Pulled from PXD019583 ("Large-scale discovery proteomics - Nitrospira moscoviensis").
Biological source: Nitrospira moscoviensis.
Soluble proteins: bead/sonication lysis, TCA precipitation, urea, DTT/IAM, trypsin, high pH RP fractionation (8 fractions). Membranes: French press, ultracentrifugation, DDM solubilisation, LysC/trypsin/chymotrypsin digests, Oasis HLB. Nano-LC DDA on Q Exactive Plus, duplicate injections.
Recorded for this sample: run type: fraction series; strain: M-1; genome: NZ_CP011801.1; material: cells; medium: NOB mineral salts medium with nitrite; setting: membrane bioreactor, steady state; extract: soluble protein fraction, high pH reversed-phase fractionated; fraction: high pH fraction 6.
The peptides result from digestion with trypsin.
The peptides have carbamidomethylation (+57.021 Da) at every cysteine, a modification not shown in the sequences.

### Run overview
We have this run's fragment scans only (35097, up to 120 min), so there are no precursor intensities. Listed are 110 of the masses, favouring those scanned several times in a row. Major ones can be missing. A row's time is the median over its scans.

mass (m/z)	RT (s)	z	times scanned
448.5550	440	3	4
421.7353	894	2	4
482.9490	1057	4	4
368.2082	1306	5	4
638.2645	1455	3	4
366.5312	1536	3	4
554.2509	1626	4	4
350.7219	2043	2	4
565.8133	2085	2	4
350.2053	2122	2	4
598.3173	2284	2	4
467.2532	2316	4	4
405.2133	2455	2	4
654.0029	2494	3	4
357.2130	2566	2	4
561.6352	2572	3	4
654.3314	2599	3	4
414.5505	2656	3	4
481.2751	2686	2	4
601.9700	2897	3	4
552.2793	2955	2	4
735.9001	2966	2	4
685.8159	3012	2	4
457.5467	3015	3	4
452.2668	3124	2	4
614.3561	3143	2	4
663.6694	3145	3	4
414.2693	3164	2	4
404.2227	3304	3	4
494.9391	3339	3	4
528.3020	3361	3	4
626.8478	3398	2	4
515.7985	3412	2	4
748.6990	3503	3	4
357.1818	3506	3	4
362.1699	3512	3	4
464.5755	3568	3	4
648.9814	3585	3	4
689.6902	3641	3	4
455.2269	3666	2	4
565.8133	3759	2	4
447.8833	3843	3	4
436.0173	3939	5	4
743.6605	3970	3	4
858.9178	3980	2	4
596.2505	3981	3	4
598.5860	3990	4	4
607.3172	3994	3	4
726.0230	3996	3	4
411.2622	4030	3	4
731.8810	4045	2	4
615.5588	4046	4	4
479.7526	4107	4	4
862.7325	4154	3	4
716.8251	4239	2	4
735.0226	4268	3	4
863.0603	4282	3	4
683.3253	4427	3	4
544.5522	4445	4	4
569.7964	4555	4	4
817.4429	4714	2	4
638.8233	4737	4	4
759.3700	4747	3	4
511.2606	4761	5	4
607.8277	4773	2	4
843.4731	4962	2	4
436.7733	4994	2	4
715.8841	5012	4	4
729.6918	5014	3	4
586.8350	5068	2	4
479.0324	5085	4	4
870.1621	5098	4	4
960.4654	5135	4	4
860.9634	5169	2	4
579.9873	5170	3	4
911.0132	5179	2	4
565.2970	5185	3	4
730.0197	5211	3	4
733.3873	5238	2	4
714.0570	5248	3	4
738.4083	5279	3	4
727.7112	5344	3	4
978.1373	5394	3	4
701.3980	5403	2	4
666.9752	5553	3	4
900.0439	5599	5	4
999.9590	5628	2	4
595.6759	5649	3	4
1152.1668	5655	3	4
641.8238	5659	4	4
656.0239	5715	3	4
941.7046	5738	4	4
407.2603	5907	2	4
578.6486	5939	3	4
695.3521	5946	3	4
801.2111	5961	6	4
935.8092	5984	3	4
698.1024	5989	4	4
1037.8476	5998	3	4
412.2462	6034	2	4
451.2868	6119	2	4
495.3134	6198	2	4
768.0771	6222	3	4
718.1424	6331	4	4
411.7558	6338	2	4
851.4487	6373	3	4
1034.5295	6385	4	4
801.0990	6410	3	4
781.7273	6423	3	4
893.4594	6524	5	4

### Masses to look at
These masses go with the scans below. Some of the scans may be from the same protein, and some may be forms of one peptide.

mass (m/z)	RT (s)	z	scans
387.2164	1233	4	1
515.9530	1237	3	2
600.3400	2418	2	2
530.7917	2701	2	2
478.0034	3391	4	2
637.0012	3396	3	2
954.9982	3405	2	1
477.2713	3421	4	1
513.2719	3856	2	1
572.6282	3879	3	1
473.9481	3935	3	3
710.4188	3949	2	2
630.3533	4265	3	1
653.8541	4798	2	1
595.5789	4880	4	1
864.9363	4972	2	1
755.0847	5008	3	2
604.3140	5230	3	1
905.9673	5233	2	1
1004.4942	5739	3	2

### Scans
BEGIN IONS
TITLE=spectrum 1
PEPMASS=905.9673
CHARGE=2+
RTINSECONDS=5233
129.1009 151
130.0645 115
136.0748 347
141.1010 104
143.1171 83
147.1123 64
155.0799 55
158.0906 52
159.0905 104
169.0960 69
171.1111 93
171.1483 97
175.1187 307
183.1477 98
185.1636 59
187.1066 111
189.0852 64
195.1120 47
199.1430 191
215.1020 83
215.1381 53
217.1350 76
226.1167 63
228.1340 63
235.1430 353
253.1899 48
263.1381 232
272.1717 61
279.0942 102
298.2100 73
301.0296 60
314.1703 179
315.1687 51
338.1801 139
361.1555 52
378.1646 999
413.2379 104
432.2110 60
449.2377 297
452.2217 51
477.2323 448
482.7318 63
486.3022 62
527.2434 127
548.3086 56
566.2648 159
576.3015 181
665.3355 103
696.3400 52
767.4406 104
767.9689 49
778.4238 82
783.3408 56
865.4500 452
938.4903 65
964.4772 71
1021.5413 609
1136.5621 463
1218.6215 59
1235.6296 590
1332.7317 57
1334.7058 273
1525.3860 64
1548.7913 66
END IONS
Candidate sequences:
1. VYDVVVDGVSLVNNYR [99%]
Labelled peaks:
- 175.1187: y1
- 338.1801: y2
- 452.2217: y3
- 566.2648: y4
- 665.3355: y5
- 778.4238: y6
- 865.4500: y7
- 1021.5413: y9
- 1136.5621: y10
- 1235.6296: y11
- 1334.7058: y12
- 1548.7913: y14
- 263.1381: b2
- 378.1646: b3
- 477.2323: b4
- 576.3015: b5
- 158.0906: y1-17
- 1218.6215: y11-17
- 235.1430: a2
- 449.2377: a4
- 548.3086: a5
- 169.0960: VS-18 internal
- 171.1483: VV-28 internal
- 187.1066: VS internal
- 199.1430: VV internal
- 215.1020: DV internal
- 279.0942: YD internal
- 298.2100: VVV internal
- 314.1703: DVV internal
- 413.2379: DVVV internal
- 136.0748: imm(Y)

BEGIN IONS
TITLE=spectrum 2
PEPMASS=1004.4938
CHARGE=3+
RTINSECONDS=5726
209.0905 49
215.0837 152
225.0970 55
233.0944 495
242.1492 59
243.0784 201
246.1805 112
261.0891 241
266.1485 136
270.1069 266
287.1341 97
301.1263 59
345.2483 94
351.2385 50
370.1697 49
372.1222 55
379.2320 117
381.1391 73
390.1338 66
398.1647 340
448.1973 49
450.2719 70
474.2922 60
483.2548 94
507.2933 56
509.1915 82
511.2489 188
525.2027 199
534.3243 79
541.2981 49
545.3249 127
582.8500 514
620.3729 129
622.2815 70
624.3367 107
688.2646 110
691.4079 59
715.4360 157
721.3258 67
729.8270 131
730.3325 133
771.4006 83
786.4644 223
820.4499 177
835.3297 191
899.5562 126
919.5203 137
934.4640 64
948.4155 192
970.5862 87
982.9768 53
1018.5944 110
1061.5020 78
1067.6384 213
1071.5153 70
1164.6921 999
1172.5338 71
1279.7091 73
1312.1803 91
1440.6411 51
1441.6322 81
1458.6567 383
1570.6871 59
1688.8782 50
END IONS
Candidate sequences:
1. EMEPGDQILFYHSNADPPAIAGIAEVVK [99%]
Labelled peaks:
- 246.1805: y2
- 345.2483: y3
- 474.2922: y4
- 545.3249: y5
- 715.4360: y7
- 786.4644: y8
- 899.5562: y9
- 450.2719: y9^2+
- 970.5862: y10
- 1067.6384: y11
- 534.3243: y11^2+
- 1164.6921: y12
- 582.8500: y12^2+
- 1279.7091: y13
- 1688.8782: y17
- 261.0891: b2
- 390.1338: b3
- 243.0784: b2-18
- 372.1222: b3-18
- 233.0944: a2
- 225.0970: HS internal
- 242.1492: QI internal
- 266.1485: PPA internal
- 270.1069: PGD internal
- 301.1263: YH internal
- 379.2320: PPAI internal
- 398.1647: PGDQ internal
- 448.1973: FYH internal
- 507.2933: PPAIAG internal
- 511.2489: PGDQI internal

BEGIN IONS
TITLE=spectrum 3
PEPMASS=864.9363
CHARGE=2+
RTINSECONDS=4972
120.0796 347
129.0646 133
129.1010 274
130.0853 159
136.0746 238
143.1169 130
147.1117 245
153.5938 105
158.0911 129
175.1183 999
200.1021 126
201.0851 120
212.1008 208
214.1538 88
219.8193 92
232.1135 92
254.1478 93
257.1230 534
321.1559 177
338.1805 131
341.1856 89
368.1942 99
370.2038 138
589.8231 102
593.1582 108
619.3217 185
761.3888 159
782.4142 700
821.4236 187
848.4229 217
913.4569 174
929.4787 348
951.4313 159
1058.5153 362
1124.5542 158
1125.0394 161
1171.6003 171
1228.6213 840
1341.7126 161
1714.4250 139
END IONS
Candidate sequences:
1. GAQMLGLEFPGGPAIDR [99%]
Labelled peaks:
- 175.1183: y1
- 782.4142: y8
- 929.4787: y9
- 1058.5153: y10
- 1171.6003: y11
- 1228.6213: y12
- 1341.7126: y13
- 129.0646: b2
- 257.1230: b3
- 158.0911: y1-17
- 200.1021: AQ internal
- 212.1008: PGG internal
- 120.0796: imm(F)

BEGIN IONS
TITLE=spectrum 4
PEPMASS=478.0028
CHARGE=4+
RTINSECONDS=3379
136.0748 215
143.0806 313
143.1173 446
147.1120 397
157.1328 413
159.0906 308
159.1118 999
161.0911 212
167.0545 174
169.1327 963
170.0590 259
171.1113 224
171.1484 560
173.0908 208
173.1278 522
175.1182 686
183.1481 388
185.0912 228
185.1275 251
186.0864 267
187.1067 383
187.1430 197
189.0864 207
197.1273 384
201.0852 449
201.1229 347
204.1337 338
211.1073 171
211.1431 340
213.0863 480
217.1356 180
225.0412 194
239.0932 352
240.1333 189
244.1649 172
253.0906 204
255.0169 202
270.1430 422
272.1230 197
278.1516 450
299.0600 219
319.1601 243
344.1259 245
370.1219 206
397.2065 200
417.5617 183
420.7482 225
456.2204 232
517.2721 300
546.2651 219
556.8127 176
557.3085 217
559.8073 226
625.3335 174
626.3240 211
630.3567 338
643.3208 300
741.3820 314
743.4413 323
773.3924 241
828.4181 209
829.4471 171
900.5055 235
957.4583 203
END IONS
Candidate sequences:
1. LSVQPVAEKEWNHIMK [90%]
Labelled peaks:
- 147.1120: y1
- 278.1516: y2
- 828.4181: y6
- 957.4583: y7
- 643.3208: y10^2+
- 741.3820: y12^2+
- 201.1229: b2
- 625.3335: b11-18^2+
- 173.1278: a2
- 159.0906: imm(W)

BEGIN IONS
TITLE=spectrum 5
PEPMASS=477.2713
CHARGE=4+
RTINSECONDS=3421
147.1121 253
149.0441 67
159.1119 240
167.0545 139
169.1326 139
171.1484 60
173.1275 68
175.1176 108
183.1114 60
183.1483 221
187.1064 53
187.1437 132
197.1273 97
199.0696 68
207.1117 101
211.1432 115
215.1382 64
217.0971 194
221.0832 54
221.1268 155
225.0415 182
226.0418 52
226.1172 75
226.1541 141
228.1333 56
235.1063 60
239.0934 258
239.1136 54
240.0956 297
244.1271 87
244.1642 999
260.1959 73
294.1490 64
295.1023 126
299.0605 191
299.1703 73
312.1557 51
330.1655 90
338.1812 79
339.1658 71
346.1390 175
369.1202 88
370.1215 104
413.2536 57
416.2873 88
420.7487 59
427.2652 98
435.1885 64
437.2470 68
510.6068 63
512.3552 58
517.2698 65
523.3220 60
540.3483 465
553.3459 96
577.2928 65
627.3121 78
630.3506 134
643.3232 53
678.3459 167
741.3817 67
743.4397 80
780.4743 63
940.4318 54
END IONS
Candidate sequences:
1. QQVVDKIESVNLHGVLK [90%]
Labelled peaks:
- 147.1121: y1
- 260.1959: y2
- 416.2873: y4
- 553.3459: y5
- 780.4743: y7
- 239.1136: b2-18
- 240.0956: b2-17
- 338.1812: b3-18
- 339.1658: b3-17
- 437.2470: b4-18

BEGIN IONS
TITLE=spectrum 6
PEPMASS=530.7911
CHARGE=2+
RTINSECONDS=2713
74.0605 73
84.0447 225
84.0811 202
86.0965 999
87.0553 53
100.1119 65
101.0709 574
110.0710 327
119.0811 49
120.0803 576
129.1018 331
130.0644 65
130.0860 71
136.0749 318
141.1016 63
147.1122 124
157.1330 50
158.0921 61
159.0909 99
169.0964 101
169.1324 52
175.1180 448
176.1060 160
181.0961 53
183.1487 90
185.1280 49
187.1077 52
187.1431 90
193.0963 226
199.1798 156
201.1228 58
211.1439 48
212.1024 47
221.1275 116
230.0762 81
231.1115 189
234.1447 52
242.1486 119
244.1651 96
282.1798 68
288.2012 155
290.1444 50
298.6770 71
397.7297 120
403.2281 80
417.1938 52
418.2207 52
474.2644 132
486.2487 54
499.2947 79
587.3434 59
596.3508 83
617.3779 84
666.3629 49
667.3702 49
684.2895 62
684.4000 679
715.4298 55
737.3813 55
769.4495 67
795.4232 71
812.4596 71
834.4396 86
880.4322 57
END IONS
Candidate sequences:
1. FTQPLALDR [99%]
Labelled peaks:
- 175.1180: y1
- 290.1444: y2
- 403.2281: y3
- 474.2644: y4
- 587.3434: y5
- 684.4000: y6
- 812.4596: y7
- 158.0921: y1-17
- 667.3702: y6-17
- 397.7297: y7-18^2+
- 231.1115: b2-18
- 221.1275: a2
- 157.1330: LA-28 internal
- 183.1487: PL-28 internal
- 185.1280: LA internal
- 211.1439: PL internal
- 282.1798: PLA internal
- 74.0605: imm(T)
- 84.0447: imm(Q-17)
- 86.0965: imm(L/I)
- 101.0709: imm(Q)
- 120.0803: imm(F)

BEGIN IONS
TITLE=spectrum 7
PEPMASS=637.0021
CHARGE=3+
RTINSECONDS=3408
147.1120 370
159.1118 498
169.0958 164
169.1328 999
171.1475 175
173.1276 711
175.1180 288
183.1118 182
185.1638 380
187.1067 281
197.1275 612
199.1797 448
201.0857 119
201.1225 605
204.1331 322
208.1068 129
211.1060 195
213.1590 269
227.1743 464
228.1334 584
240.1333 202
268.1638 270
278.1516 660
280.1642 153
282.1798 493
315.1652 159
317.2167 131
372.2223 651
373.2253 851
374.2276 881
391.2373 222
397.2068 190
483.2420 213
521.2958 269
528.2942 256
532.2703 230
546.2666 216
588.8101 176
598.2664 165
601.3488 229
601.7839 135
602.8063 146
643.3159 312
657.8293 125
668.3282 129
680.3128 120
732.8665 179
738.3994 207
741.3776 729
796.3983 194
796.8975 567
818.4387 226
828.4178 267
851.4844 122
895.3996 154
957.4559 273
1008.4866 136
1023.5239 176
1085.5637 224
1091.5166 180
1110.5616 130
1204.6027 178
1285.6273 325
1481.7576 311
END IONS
Same neutral mass as scan 4, at another charge and at about the same time. The peaks in common include scan 4's b2, y1, y2, y6, y7, y10^2+ and y12^2+.
Candidate sequences:
1. LSVQPVAEKEWNHIMK [99%]
Labelled peaks:
- 147.1120: y1
- 278.1516: y2
- 391.2373: y3
- 528.2942: y4
- 828.4178: y6
- 957.4559: y7
- 1285.6273: y10
- 643.3159: y10^2+
- 1481.7576: y12
- 741.3776: y12^2+
- 201.1225: b2
- 373.2253: y3-18
- 732.8665: y12-17^2+
- 796.3983: y13-18^2+
- 796.8975: y13-17^2+
- 183.1118: b2-18
- 282.1798: b3-18
- 173.1276: a2
- 268.1638: PVA internal
- 315.1652: SVQ internal
- 397.2068: PVAE internal

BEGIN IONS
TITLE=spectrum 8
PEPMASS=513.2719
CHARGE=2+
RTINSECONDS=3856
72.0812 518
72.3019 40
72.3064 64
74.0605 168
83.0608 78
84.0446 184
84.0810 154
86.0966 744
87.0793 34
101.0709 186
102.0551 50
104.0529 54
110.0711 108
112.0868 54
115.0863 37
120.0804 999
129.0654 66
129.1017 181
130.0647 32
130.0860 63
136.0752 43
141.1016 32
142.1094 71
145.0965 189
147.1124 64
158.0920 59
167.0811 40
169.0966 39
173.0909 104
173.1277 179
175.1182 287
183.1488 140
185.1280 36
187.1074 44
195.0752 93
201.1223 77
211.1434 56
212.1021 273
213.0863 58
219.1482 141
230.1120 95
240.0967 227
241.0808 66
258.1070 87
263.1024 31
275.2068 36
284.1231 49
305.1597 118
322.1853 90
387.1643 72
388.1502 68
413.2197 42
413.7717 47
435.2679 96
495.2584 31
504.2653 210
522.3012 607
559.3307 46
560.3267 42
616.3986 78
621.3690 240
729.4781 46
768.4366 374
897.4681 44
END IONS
Candidate sequences:
1. QEFVSLFR [99%]
Labelled peaks:
- 175.1182: y1
- 322.1853: y2
- 435.2679: y3
- 522.3012: y4
- 621.3690: y5
- 768.4366: y6
- 258.1070: b2
- 158.0920: y1-17
- 305.1597: y2-17
- 240.0967: b2-18
- 241.0808: b2-17
- 387.1643: b3-18
- 388.1502: b3-17
- 101.0709: a1
- 230.1120: a2
- 504.2653: prec-18^2+
- 169.0966: VS-18 internal
- 173.1277: SL-28 internal
- 187.1074: VS internal
- 201.1223: SL internal
- 72.0812: imm(V)
- 84.0446: imm(E-18)
- 86.0966: imm(L/I)
- 102.0551: imm(E)
- 112.0868: imm(R-17)
- 120.0804: imm(F)

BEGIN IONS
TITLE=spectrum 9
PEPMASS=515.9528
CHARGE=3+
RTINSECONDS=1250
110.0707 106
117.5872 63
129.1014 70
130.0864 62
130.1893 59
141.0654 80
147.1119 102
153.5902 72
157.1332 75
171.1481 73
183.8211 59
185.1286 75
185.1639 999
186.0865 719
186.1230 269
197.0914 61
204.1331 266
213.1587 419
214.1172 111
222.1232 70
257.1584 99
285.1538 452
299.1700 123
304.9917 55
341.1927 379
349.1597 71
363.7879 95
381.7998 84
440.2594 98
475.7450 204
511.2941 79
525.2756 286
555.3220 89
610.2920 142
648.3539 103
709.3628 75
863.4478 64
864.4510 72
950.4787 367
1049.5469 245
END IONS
Candidate sequences:
1. VLANVVSSQHAVHGK [99%]
Labelled peaks:
- 147.1119: y1
- 204.1331: y2
- 341.1927: y3
- 440.2594: y4
- 511.2941: y5
- 648.3539: y6
- 863.4478: y8
- 950.4787: y9
- 475.7450: y9^2+
- 1049.5469: y10
- 525.2756: y10^2+
- 213.1587: b2
- 129.1014: y1-18
- 130.0864: y1-17
- 186.1230: y2-18
- 185.1639: a2
- 157.1332: LA-28 internal
- 185.1286: LA internal
- 186.0865: AN internal
- 214.1172: NV internal
- 285.1538: ANV internal
- 299.1700: LAN internal
- 110.0707: imm(H)

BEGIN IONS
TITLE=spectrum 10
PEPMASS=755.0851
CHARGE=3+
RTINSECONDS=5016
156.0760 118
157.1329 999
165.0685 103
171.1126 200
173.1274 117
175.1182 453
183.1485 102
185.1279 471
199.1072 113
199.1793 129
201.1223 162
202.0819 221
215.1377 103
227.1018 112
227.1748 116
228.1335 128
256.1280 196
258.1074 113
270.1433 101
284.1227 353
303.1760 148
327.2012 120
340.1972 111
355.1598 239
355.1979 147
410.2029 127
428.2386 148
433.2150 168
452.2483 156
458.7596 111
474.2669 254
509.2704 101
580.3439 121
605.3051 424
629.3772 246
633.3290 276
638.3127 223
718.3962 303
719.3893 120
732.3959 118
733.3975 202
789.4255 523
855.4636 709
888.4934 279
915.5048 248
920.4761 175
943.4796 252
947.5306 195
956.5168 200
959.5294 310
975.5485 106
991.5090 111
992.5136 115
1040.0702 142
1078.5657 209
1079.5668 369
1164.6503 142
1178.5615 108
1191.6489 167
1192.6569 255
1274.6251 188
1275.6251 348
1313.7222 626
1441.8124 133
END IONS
Candidate sequences:
1. AIEGPPSAVKPSAVAVALMGIER [99%]
Labelled peaks:
- 175.1182: y1
- 474.2669: y4
- 605.3051: y5
- 718.3962: y6
- 789.4255: y7
- 888.4934: y8
- 959.5294: y9
- 1313.7222: y13
- 1441.8124: y14
- 975.5485: y20^2+
- 1040.0702: y21^2+
- 185.1279: b2
- 157.1329: a2
- 256.1280: PSA internal
- 284.1227: EGP internal
- 355.1979: PSAV internal
- 452.2483: PPSAV internal
- 580.3439: PPSAVK internal

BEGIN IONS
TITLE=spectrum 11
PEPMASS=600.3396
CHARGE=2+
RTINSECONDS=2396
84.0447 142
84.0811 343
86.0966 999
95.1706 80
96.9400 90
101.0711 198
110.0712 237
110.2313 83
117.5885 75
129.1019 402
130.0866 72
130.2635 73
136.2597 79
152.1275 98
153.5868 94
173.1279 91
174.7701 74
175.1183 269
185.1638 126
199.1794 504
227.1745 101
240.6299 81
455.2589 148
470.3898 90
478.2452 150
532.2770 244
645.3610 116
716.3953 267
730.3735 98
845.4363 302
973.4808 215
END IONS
Candidate sequences:
1. IIQEALTNAAR [99%]
Labelled peaks:
- 175.1183: y1
- 532.2770: y5
- 645.3610: y6
- 716.3953: y7
- 845.4363: y8
- 227.1745: b2
- 478.2452: y9-18^2+
- 199.1794: a2
- 84.0447: imm(E-18)
- 86.0966: imm(L/I)
- 101.0711: imm(Q)

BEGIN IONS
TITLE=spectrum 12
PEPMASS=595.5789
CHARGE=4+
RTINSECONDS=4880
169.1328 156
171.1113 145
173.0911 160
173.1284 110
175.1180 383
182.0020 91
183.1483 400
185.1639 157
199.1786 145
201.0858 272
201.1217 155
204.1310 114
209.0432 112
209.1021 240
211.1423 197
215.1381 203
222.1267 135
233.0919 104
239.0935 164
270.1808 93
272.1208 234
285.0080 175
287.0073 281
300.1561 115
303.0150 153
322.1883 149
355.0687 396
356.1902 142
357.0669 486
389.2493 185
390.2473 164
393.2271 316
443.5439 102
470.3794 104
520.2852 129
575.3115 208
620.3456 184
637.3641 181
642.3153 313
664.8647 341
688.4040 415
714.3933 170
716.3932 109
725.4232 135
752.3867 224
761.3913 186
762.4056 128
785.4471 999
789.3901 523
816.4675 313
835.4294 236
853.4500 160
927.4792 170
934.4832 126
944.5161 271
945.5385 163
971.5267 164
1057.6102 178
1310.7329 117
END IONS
Candidate sequences:
1. AHITTIDTVVAEALQQAQVSKR [99%]
Labelled peaks:
- 175.1180: y1
- 390.2473: y3
- 688.4040: y6
- 816.4675: y7
- 944.5161: y8
- 1057.6102: y9
- 664.8647: y12^2+
- 714.3933: y13^2+
- 209.1021: b2
- 322.1883: b3
- 637.3641: b6
- 752.3867: b7
- 853.4500: b8
- 620.3456: y11-18^2+
- 1310.7329: y12-18
- 835.4294: b8-18
- 934.4832: b9-18
- 270.1808: VVA internal
- 272.1208: AEA internal
- 300.1561: VAE internal

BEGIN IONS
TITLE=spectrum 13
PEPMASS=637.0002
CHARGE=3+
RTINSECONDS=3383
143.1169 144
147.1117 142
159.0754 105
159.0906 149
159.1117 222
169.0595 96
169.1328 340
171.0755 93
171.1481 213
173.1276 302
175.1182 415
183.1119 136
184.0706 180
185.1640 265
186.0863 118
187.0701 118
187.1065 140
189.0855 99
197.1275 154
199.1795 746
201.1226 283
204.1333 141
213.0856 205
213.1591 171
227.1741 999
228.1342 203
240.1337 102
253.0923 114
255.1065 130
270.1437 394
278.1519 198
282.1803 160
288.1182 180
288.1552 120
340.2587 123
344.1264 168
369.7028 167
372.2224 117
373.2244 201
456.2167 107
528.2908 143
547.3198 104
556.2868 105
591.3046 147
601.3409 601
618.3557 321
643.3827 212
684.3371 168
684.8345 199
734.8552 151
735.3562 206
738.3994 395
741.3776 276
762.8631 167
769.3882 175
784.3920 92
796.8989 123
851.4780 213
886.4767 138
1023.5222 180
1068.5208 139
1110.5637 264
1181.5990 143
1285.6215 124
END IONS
Same neutral mass as scan 4, in a different charge state and at about the same time. Shared peaks include that scan's b2, y1, y2 and y12^2+.
Candidate sequences:
1. LSVQPVAEKEWNHIMK [90%]
Labelled peaks:
- 147.1117: y1
- 278.1519: y2
- 528.2908: y4
- 1285.6215: y10
- 741.3776: y12^2+
- 201.1226: b2
- 373.2244: y3-18
- 1068.5208: y8-17
- 684.3371: y11-17^2+
- 796.8989: y13-17^2+
- 183.1119: b2-18
- 282.1803: b3-18
- 173.1276: a2
- 159.0906: imm(W)
- 684.8345: y11-17^2+ 13C
Likely co-fragmented peptide: ILIVTGEASGDLHGANLAR (3+, m/z 636.35): y1 175.1182, b2 227.1741, b3 340.2587, y6 601.3409, y7 738.3994, y8 851.4780, y10 1023.5222, y11 1110.5637, y12 1181.5990

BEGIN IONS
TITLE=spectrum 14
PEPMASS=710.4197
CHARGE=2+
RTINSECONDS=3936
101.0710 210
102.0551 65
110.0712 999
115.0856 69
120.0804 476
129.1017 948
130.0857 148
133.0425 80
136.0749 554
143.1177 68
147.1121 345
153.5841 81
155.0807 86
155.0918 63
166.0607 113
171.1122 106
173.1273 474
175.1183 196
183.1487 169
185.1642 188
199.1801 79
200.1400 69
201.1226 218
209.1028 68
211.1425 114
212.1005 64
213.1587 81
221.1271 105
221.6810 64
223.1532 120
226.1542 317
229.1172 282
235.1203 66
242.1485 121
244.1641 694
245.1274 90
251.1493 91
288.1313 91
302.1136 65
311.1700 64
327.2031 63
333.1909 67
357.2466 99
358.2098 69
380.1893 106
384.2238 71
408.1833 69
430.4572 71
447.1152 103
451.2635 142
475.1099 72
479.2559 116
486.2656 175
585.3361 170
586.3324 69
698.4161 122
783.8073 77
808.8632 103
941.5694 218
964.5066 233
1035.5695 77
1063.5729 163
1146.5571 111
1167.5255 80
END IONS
Candidate sequences:
1. VEIHPFLQVLPK [99%]
Labelled peaks:
- 147.1121: y1
- 244.1641: y2
- 357.2466: y3
- 941.5694: y8
- 229.1172: b2
- 479.2559: b4
- 964.5066: b8
- 1063.5729: b9
- 129.1017: y1-18
- 130.0857: y1-17
- 226.1542: y2-18
- 201.1226: a2
- 451.2635: a4
- 358.2098: PFL internal
- 380.1893: EIH internal
- 486.2656: PFLQ internal
- 585.3361: PFLQV internal
- 698.4161: PFLQVL internal
- 101.0710: imm(Q)
- 102.0551: imm(E)
- 110.0712: imm(H)
- 120.0804: imm(F)

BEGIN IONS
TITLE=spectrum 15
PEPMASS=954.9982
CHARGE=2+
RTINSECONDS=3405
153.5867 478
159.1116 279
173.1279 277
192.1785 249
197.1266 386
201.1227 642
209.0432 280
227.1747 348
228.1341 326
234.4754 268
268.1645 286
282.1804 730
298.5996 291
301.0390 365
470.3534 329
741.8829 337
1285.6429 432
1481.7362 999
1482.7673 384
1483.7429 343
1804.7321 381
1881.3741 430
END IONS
Same neutral mass as scan 7, in a different charge state and at about the same time. The peaks in common include scan 7's b2, y10 and y12.
Candidate sequences:
1. LSVQPVAEKEWNHIMK [60%]
2. other [40%]
Labelled peaks:
- 1285.6429: y10
- 1481.7362: y12
- 201.1227: b2
- 282.1804: b3-18
- 173.1279: a2
- 268.1645: PVA internal

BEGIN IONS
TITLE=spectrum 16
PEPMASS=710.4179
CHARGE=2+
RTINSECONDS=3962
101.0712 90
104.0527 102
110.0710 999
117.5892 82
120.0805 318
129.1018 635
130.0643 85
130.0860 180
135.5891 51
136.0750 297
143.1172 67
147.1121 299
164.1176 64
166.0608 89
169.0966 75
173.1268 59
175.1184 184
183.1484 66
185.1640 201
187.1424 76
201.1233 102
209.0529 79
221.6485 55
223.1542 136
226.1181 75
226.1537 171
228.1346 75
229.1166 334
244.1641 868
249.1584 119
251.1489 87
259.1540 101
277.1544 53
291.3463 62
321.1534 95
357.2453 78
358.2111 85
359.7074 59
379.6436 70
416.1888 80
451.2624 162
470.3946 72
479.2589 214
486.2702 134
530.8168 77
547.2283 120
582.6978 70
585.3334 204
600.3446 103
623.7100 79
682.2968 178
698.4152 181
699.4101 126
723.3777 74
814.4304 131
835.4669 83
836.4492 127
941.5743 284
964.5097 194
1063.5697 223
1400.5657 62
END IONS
Same precursor as scan 14 and at about the same time. The peaks in common include scan 14's b2, b4, b8, y1, y2, y3 and y8.
Candidate sequences:
1. VEIHPFLQVLPK [99%]
Labelled peaks:
- 147.1121: y1
- 244.1641: y2
- 357.2453: y3
- 941.5743: y8
- 229.1166: b2
- 479.2589: b4
- 723.3777: b6
- 964.5097: b8
- 129.1018: y1-18
- 130.0860: y1-17
- 226.1537: y2-18
- 201.1233: a2
- 451.2624: a4
- 223.1542: IH-28 internal
- 228.1346: QV internal
- 251.1489: IH internal
- 358.2111: PFL internal
- 486.2702: PFLQ internal
- 585.3334: PFLQV internal
- 698.4152: PFLQVL internal
- 101.0712: imm(Q)
- 110.0710: imm(H)
- 120.0805: imm(F)

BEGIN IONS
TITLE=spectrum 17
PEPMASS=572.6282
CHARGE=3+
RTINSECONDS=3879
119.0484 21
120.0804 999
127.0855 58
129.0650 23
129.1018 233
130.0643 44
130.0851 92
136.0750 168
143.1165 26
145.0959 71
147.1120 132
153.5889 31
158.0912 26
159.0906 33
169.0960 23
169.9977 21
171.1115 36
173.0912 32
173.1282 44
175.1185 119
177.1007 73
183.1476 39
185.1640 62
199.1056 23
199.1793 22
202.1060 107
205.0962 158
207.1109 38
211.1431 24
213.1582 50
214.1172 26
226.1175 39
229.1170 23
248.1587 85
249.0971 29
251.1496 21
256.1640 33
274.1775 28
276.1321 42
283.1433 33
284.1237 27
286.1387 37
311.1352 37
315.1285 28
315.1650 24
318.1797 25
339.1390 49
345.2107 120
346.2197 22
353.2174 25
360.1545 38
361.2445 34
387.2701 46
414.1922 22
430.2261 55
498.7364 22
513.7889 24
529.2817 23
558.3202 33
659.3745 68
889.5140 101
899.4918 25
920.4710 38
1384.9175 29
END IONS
Candidate sequences:
1. FGAADDLHPNGFLITK [90%]
Labelled peaks:
- 147.1120: y1
- 248.1587: y2
- 361.2445: y3
- 889.5140: y8
- 513.7889: y9^2+
- 205.0962: b2
- 276.1321: b3
- 414.1922: b8^2+
- 129.1018: y1-18
- 130.0851: y1-17
- 177.1007: a2
- 129.0650: GA internal
- 229.1170: DL internal
- 251.1496: LH internal
- 315.1285: GAAD internal
- 318.1797: GFL internal
- 120.0804: imm(F)

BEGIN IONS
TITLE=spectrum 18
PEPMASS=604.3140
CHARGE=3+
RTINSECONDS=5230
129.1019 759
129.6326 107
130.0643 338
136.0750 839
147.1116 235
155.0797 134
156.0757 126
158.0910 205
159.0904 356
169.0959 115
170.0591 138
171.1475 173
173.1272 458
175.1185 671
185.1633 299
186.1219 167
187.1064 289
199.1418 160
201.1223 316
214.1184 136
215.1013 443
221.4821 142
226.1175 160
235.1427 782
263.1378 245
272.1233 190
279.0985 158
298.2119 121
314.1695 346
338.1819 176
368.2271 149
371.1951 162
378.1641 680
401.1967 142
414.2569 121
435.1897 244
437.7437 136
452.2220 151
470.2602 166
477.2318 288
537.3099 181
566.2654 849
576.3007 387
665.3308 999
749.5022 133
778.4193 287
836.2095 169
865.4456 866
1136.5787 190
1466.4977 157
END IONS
The same neutral mass as scan 1, at another charge and at about the same time. The peaks in common include scan 1's y1, y2, y3, y4, y5, y6, y7 and y10.
Candidate sequences:
1. VYDVVVDGVSLVNNYR [99%]
Labelled peaks:
- 175.1185: y1
- 338.1819: y2
- 452.2220: y3
- 566.2654: y4
- 665.3308: y5
- 778.4193: y6
- 865.4456: y7
- 1136.5787: y10
- 263.1378: b2
- 378.1641: b3
- 477.2318: b4
- 576.3007: b5
- 158.0910: y1-17
- 235.1427: a2
- 169.0959: VS-18 internal
- 171.1475: VV-28 internal
- 173.1272: SL-28 internal
- 186.1219: VN-28 internal
- 187.1064: VS internal
- 199.1418: VV internal
- 201.1223: SL internal
- 214.1184: VN internal
- 215.1013: DV internal
- 272.1233: VDG internal
- 279.0985: YD internal
- 298.2119: VVV internal
- 314.1695: DVV internal
- 136.0750: imm(Y)

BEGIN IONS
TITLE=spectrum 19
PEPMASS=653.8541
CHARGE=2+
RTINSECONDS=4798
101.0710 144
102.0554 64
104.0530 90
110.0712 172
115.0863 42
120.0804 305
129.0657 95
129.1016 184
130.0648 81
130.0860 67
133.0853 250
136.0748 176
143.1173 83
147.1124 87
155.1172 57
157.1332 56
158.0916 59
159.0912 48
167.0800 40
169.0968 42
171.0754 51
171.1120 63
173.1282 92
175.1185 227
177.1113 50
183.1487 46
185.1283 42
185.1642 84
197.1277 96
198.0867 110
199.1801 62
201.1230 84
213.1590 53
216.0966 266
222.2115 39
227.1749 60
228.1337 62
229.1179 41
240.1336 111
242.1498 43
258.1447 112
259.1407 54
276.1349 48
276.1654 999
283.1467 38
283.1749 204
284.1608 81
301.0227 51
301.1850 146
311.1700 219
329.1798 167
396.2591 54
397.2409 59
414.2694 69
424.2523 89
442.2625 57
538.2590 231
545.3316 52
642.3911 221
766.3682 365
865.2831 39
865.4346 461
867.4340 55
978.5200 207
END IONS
Candidate sequences:
1. AGSLLVLDFDTR [99%]
Labelled peaks:
- 175.1185: y1
- 276.1654: y2
- 538.2590: y4
- 766.3682: y6
- 865.4346: y7
- 978.5200: y8
- 129.0657: b2
- 216.0966: b3
- 329.1798: b4
- 442.2625: b5
- 158.0916: y1-17
- 259.1407: y2-17
- 198.0867: b3-18
- 311.1700: b4-18
- 424.2523: b5-18
- 101.0710: a2
- 301.1850: a4
- 414.2694: a5
- 173.1282: SL-28 internal
- 185.1642: LV-28 internal
- 199.1801: LL-28 internal
- 201.1230: SL internal
- 213.1590: LV internal
- 227.1749: LL internal
- 229.1179: LD internal
- 240.1336: GSL-18 internal
- 258.1447: GSL internal
- 120.0804: imm(F)

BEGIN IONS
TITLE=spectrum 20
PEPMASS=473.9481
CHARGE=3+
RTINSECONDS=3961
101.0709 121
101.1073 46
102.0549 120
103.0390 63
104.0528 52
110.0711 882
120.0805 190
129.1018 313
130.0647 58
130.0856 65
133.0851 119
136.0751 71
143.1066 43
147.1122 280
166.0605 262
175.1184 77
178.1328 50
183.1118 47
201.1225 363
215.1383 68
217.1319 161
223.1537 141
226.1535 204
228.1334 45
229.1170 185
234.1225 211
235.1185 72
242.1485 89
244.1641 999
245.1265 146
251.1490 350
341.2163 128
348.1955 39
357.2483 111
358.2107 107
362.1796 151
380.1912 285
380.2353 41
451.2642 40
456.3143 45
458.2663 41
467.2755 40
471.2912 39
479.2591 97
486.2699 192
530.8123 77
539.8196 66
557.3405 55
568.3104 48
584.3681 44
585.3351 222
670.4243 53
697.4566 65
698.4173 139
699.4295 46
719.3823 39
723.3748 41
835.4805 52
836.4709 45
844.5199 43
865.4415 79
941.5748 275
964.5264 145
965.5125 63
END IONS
Same neutral mass as scan 16, in a different charge state and at about the same time. Shared peaks include that scan's b2, b4, b6, b8, y1, y2, y3 and y8.
Candidate sequences:
1. VEIHPFLQVLPK [99%]
Labelled peaks:
- 147.1122: y1
- 244.1641: y2
- 357.2483: y3
- 456.3143: y4
- 584.3681: y5
- 697.4566: y6
- 844.5199: y7
- 941.5748: y8
- 471.2912: y8^2+
- 539.8196: y9^2+
- 229.1170: b2
- 479.2591: b4
- 723.3748: b6
- 836.4709: b7
- 964.5264: b8
- 129.1018: y1-18
- 130.0856: y1-17
- 226.1535: y2-18
- 201.1225: a2
- 451.2642: a4
- 217.1319: PF-28 internal
- 223.1537: IH-28 internal
- 228.1334: QV internal
- 235.1185: HP internal
- 242.1485: LQ internal
- 245.1265: PF internal
- 251.1490: IH internal
- 341.2163: LQV internal
- 358.2107: PFL internal
- 362.1796: EIH-18 internal
- 380.1912: EIH internal
- 486.2699: PFLQ internal
- 585.3351: PFLQV internal
- 698.4173: PFLQVL internal
- 101.0709: imm(Q)
- 101.1073: imm(K)
- 102.0549: imm(E)
- 110.0711: imm(H)
- 120.0805: imm(F)

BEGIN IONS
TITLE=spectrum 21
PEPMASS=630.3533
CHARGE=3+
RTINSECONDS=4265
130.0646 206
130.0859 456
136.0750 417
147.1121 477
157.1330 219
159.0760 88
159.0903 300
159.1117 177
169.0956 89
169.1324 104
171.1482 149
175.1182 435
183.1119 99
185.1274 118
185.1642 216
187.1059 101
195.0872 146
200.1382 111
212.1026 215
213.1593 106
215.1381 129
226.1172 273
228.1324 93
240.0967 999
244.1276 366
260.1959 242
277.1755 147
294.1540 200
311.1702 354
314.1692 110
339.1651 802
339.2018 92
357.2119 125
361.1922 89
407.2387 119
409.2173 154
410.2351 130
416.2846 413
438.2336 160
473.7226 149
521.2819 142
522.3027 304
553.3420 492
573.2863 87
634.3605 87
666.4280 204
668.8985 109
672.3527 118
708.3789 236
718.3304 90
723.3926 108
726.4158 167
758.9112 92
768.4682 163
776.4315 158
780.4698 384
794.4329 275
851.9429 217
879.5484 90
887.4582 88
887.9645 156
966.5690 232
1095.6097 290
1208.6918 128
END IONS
Against scan 5, the neutral mass is about 17.02 Da lighter. Shared peaks include scan 5's y1, y2, y4, y5 and y7.
Candidate sequences:
1. [-17.0265]-QQVVDKIESVNLHGVLK [99%]
Labelled peaks:
- 147.1121: y1
- 260.1959: y2
- 416.2846: y4
- 553.3420: y5
- 277.1755: y5^2+
- 666.4280: y6
- 780.4698: y7
- 966.5690: y9
- 1095.6097: y10
- 1208.6918: y11
- 668.8985: y12^2+
- 726.4158: y13^2+
- 240.0967: b2
- 339.1651: b3
- 438.2336: b4
- 794.4329: b7
- 130.0859: y1-17
- 776.4315: b7-18
- 212.1026: a2
- 311.1702: a3
- 410.2351: a4
- 159.1117: SV-28 internal
- 169.0956: SV-18 internal
- 185.1642: VL-28 internal
- 187.1059: SV internal
- 195.0872: HG internal
- 200.1382: QV-28 internal
- 213.1593: VL internal
- 228.1324: QV internal
- 244.1276: DK internal
- 294.1540: HGV internal
- 314.1692: VVD internal
- 357.2119: DKI internal
- 407.2387: LHGV internal

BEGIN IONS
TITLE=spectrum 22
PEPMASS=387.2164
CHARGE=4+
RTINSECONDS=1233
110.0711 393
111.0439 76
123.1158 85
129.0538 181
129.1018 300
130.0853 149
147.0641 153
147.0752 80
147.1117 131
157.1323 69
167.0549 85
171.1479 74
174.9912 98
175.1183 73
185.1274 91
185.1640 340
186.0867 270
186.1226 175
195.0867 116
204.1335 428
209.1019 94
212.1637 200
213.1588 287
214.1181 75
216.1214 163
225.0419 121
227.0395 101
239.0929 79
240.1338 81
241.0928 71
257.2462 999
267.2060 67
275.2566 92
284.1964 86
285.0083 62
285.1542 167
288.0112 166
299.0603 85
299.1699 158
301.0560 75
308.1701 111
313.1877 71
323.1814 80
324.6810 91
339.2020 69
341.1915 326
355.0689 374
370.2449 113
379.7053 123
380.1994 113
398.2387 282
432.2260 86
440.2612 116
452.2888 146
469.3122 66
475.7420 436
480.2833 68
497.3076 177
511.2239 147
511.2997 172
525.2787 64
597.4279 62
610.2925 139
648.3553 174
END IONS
Same neutral mass as scan 9, at another charge and at about the same time. Shared peaks include that scan's y1, y2, y3, y4, y5, y6, y9^2+ and y10^2+.
Candidate sequences:
1. VLANVVSSQHAVHGK [99%]
Labelled peaks:
- 147.1117: y1
- 204.1335: y2
- 341.1915: y3
- 440.2612: y4
- 511.2997: y5
- 648.3553: y6
- 324.6810: y6^2+
- 432.2260: y8^2+
- 475.7420: y9^2+
- 525.2787: y10^2+
- 213.1588: b2
- 284.1964: b3
- 398.2387: b4
- 497.3076: b5
- 129.1018: y1-18
- 130.0853: y1-17
- 186.1226: y2-18
- 323.1814: y3-18
- 380.1994: y7-17^2+
- 480.2833: b5-17
- 185.1640: a2
- 370.2449: a4
- 469.3122: a5
- 285.1542: ANV internal
- 299.1699: LAN internal
- 308.1701: HAV internal
- 313.1877: NVV internal
- 110.0711: imm(H)

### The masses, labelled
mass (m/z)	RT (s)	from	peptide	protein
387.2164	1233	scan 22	VLANVVSSQHAVHGK	gcp
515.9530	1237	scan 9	VLANVVSSQHAVHGK	gcp
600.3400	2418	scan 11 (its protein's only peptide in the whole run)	IIQEALTNAAR	histidine kinase (A0A0K2GI41) (rests on one peptide)
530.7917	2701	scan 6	FTQPLALDR	EVE domain-containing protein (A0A0K2GIL6)
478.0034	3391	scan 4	LSVQPVAEKEWNHIMK	EVE domain-containing protein (A0A0K2GIL6)
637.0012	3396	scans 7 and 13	LSVQPVAEKEWNHIMK	EVE domain-containing protein (A0A0K2GIL6)
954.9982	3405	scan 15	LSVQPVAEKEWNHIMK (uncertain)	EVE domain-containing protein (A0A0K2GIL6), if the peptide is right
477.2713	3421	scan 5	QQVVDKIESVNLHGVLK	rpoD
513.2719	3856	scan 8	QEFVSLFR	Putative ABC transporter, auxiliary component, ATP-dependent toluene efflux transporter (A0A0K2G898)
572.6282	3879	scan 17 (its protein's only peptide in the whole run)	FGAADDLHPNGFLITK	Uncharacterized protein (A0A0K2GDL8) (rests on one peptide)
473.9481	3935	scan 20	VEIHPFLQVLPK	YciI-like protein (A0A0K2G9H3)
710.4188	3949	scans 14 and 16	VEIHPFLQVLPK	YciI-like protein (A0A0K2G9H3)
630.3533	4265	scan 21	[-17.0265]-QQVVDKIESVNLHGVLK	rpoD
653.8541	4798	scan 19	AGSLLVLDFDTR	YciI-like protein (A0A0K2G9H3)
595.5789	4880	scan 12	AHITTIDTVVAEALQQAQVSKR	gcp
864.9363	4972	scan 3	GAQMLGLEFPGGPAIDR	gcp
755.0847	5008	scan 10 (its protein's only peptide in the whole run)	AIEGPPSAVKPSAVAVALMGIER	Putative Peptidase M22 (A0A0K2GAI9) (rests on one peptide)
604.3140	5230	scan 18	VYDVVVDGVSLVNNYR	Putative ABC transporter, auxiliary component, ATP-dependent toluene efflux transporter (A0A0K2G898)
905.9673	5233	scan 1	VYDVVVDGVSLVNNYR	Putative ABC transporter, auxiliary component, ATP-dependent toluene efflux transporter (A0A0K2G898)
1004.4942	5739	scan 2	EMEPGDQILFYHSNADPPAIAGIAEVVK	EVE domain-containing protein (A0A0K2GIL6)

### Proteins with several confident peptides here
- Scans 1, 8 and 18: 2 peptides of Putative ABC transporter, auxiliary component, ATP-dependent toluene efflux transporter (NITMOv2_0724, A0A0K2G898). These scans cover residues 108-115 and 174-189 of its 220 residues.
- Scans 2, 4, 6, 7 and 13: 3 peptides of EVE domain-containing protein (NITMOv2_4415, A0A0K2GIL6). These scans cover residues 53-80, 118-126 and 145-160 of its 164 residues. Scan 15 may belong here too.
- Scans 3, 9, 12 and 22: 3 peptides of tRNA N6-adenosine threonylcarbamoyltransferase (gcp, A0A0K2GC22). These scans cover residues 36-50, 62-83 and 181-197 of its 362 residues.
- Scans 14, 16, 19 and 20: 2 peptides of YciI-like protein (NITMOv2_0817, A0A0K2G9H3). These scans cover residues 47-58 and 79-90 of its 92 residues.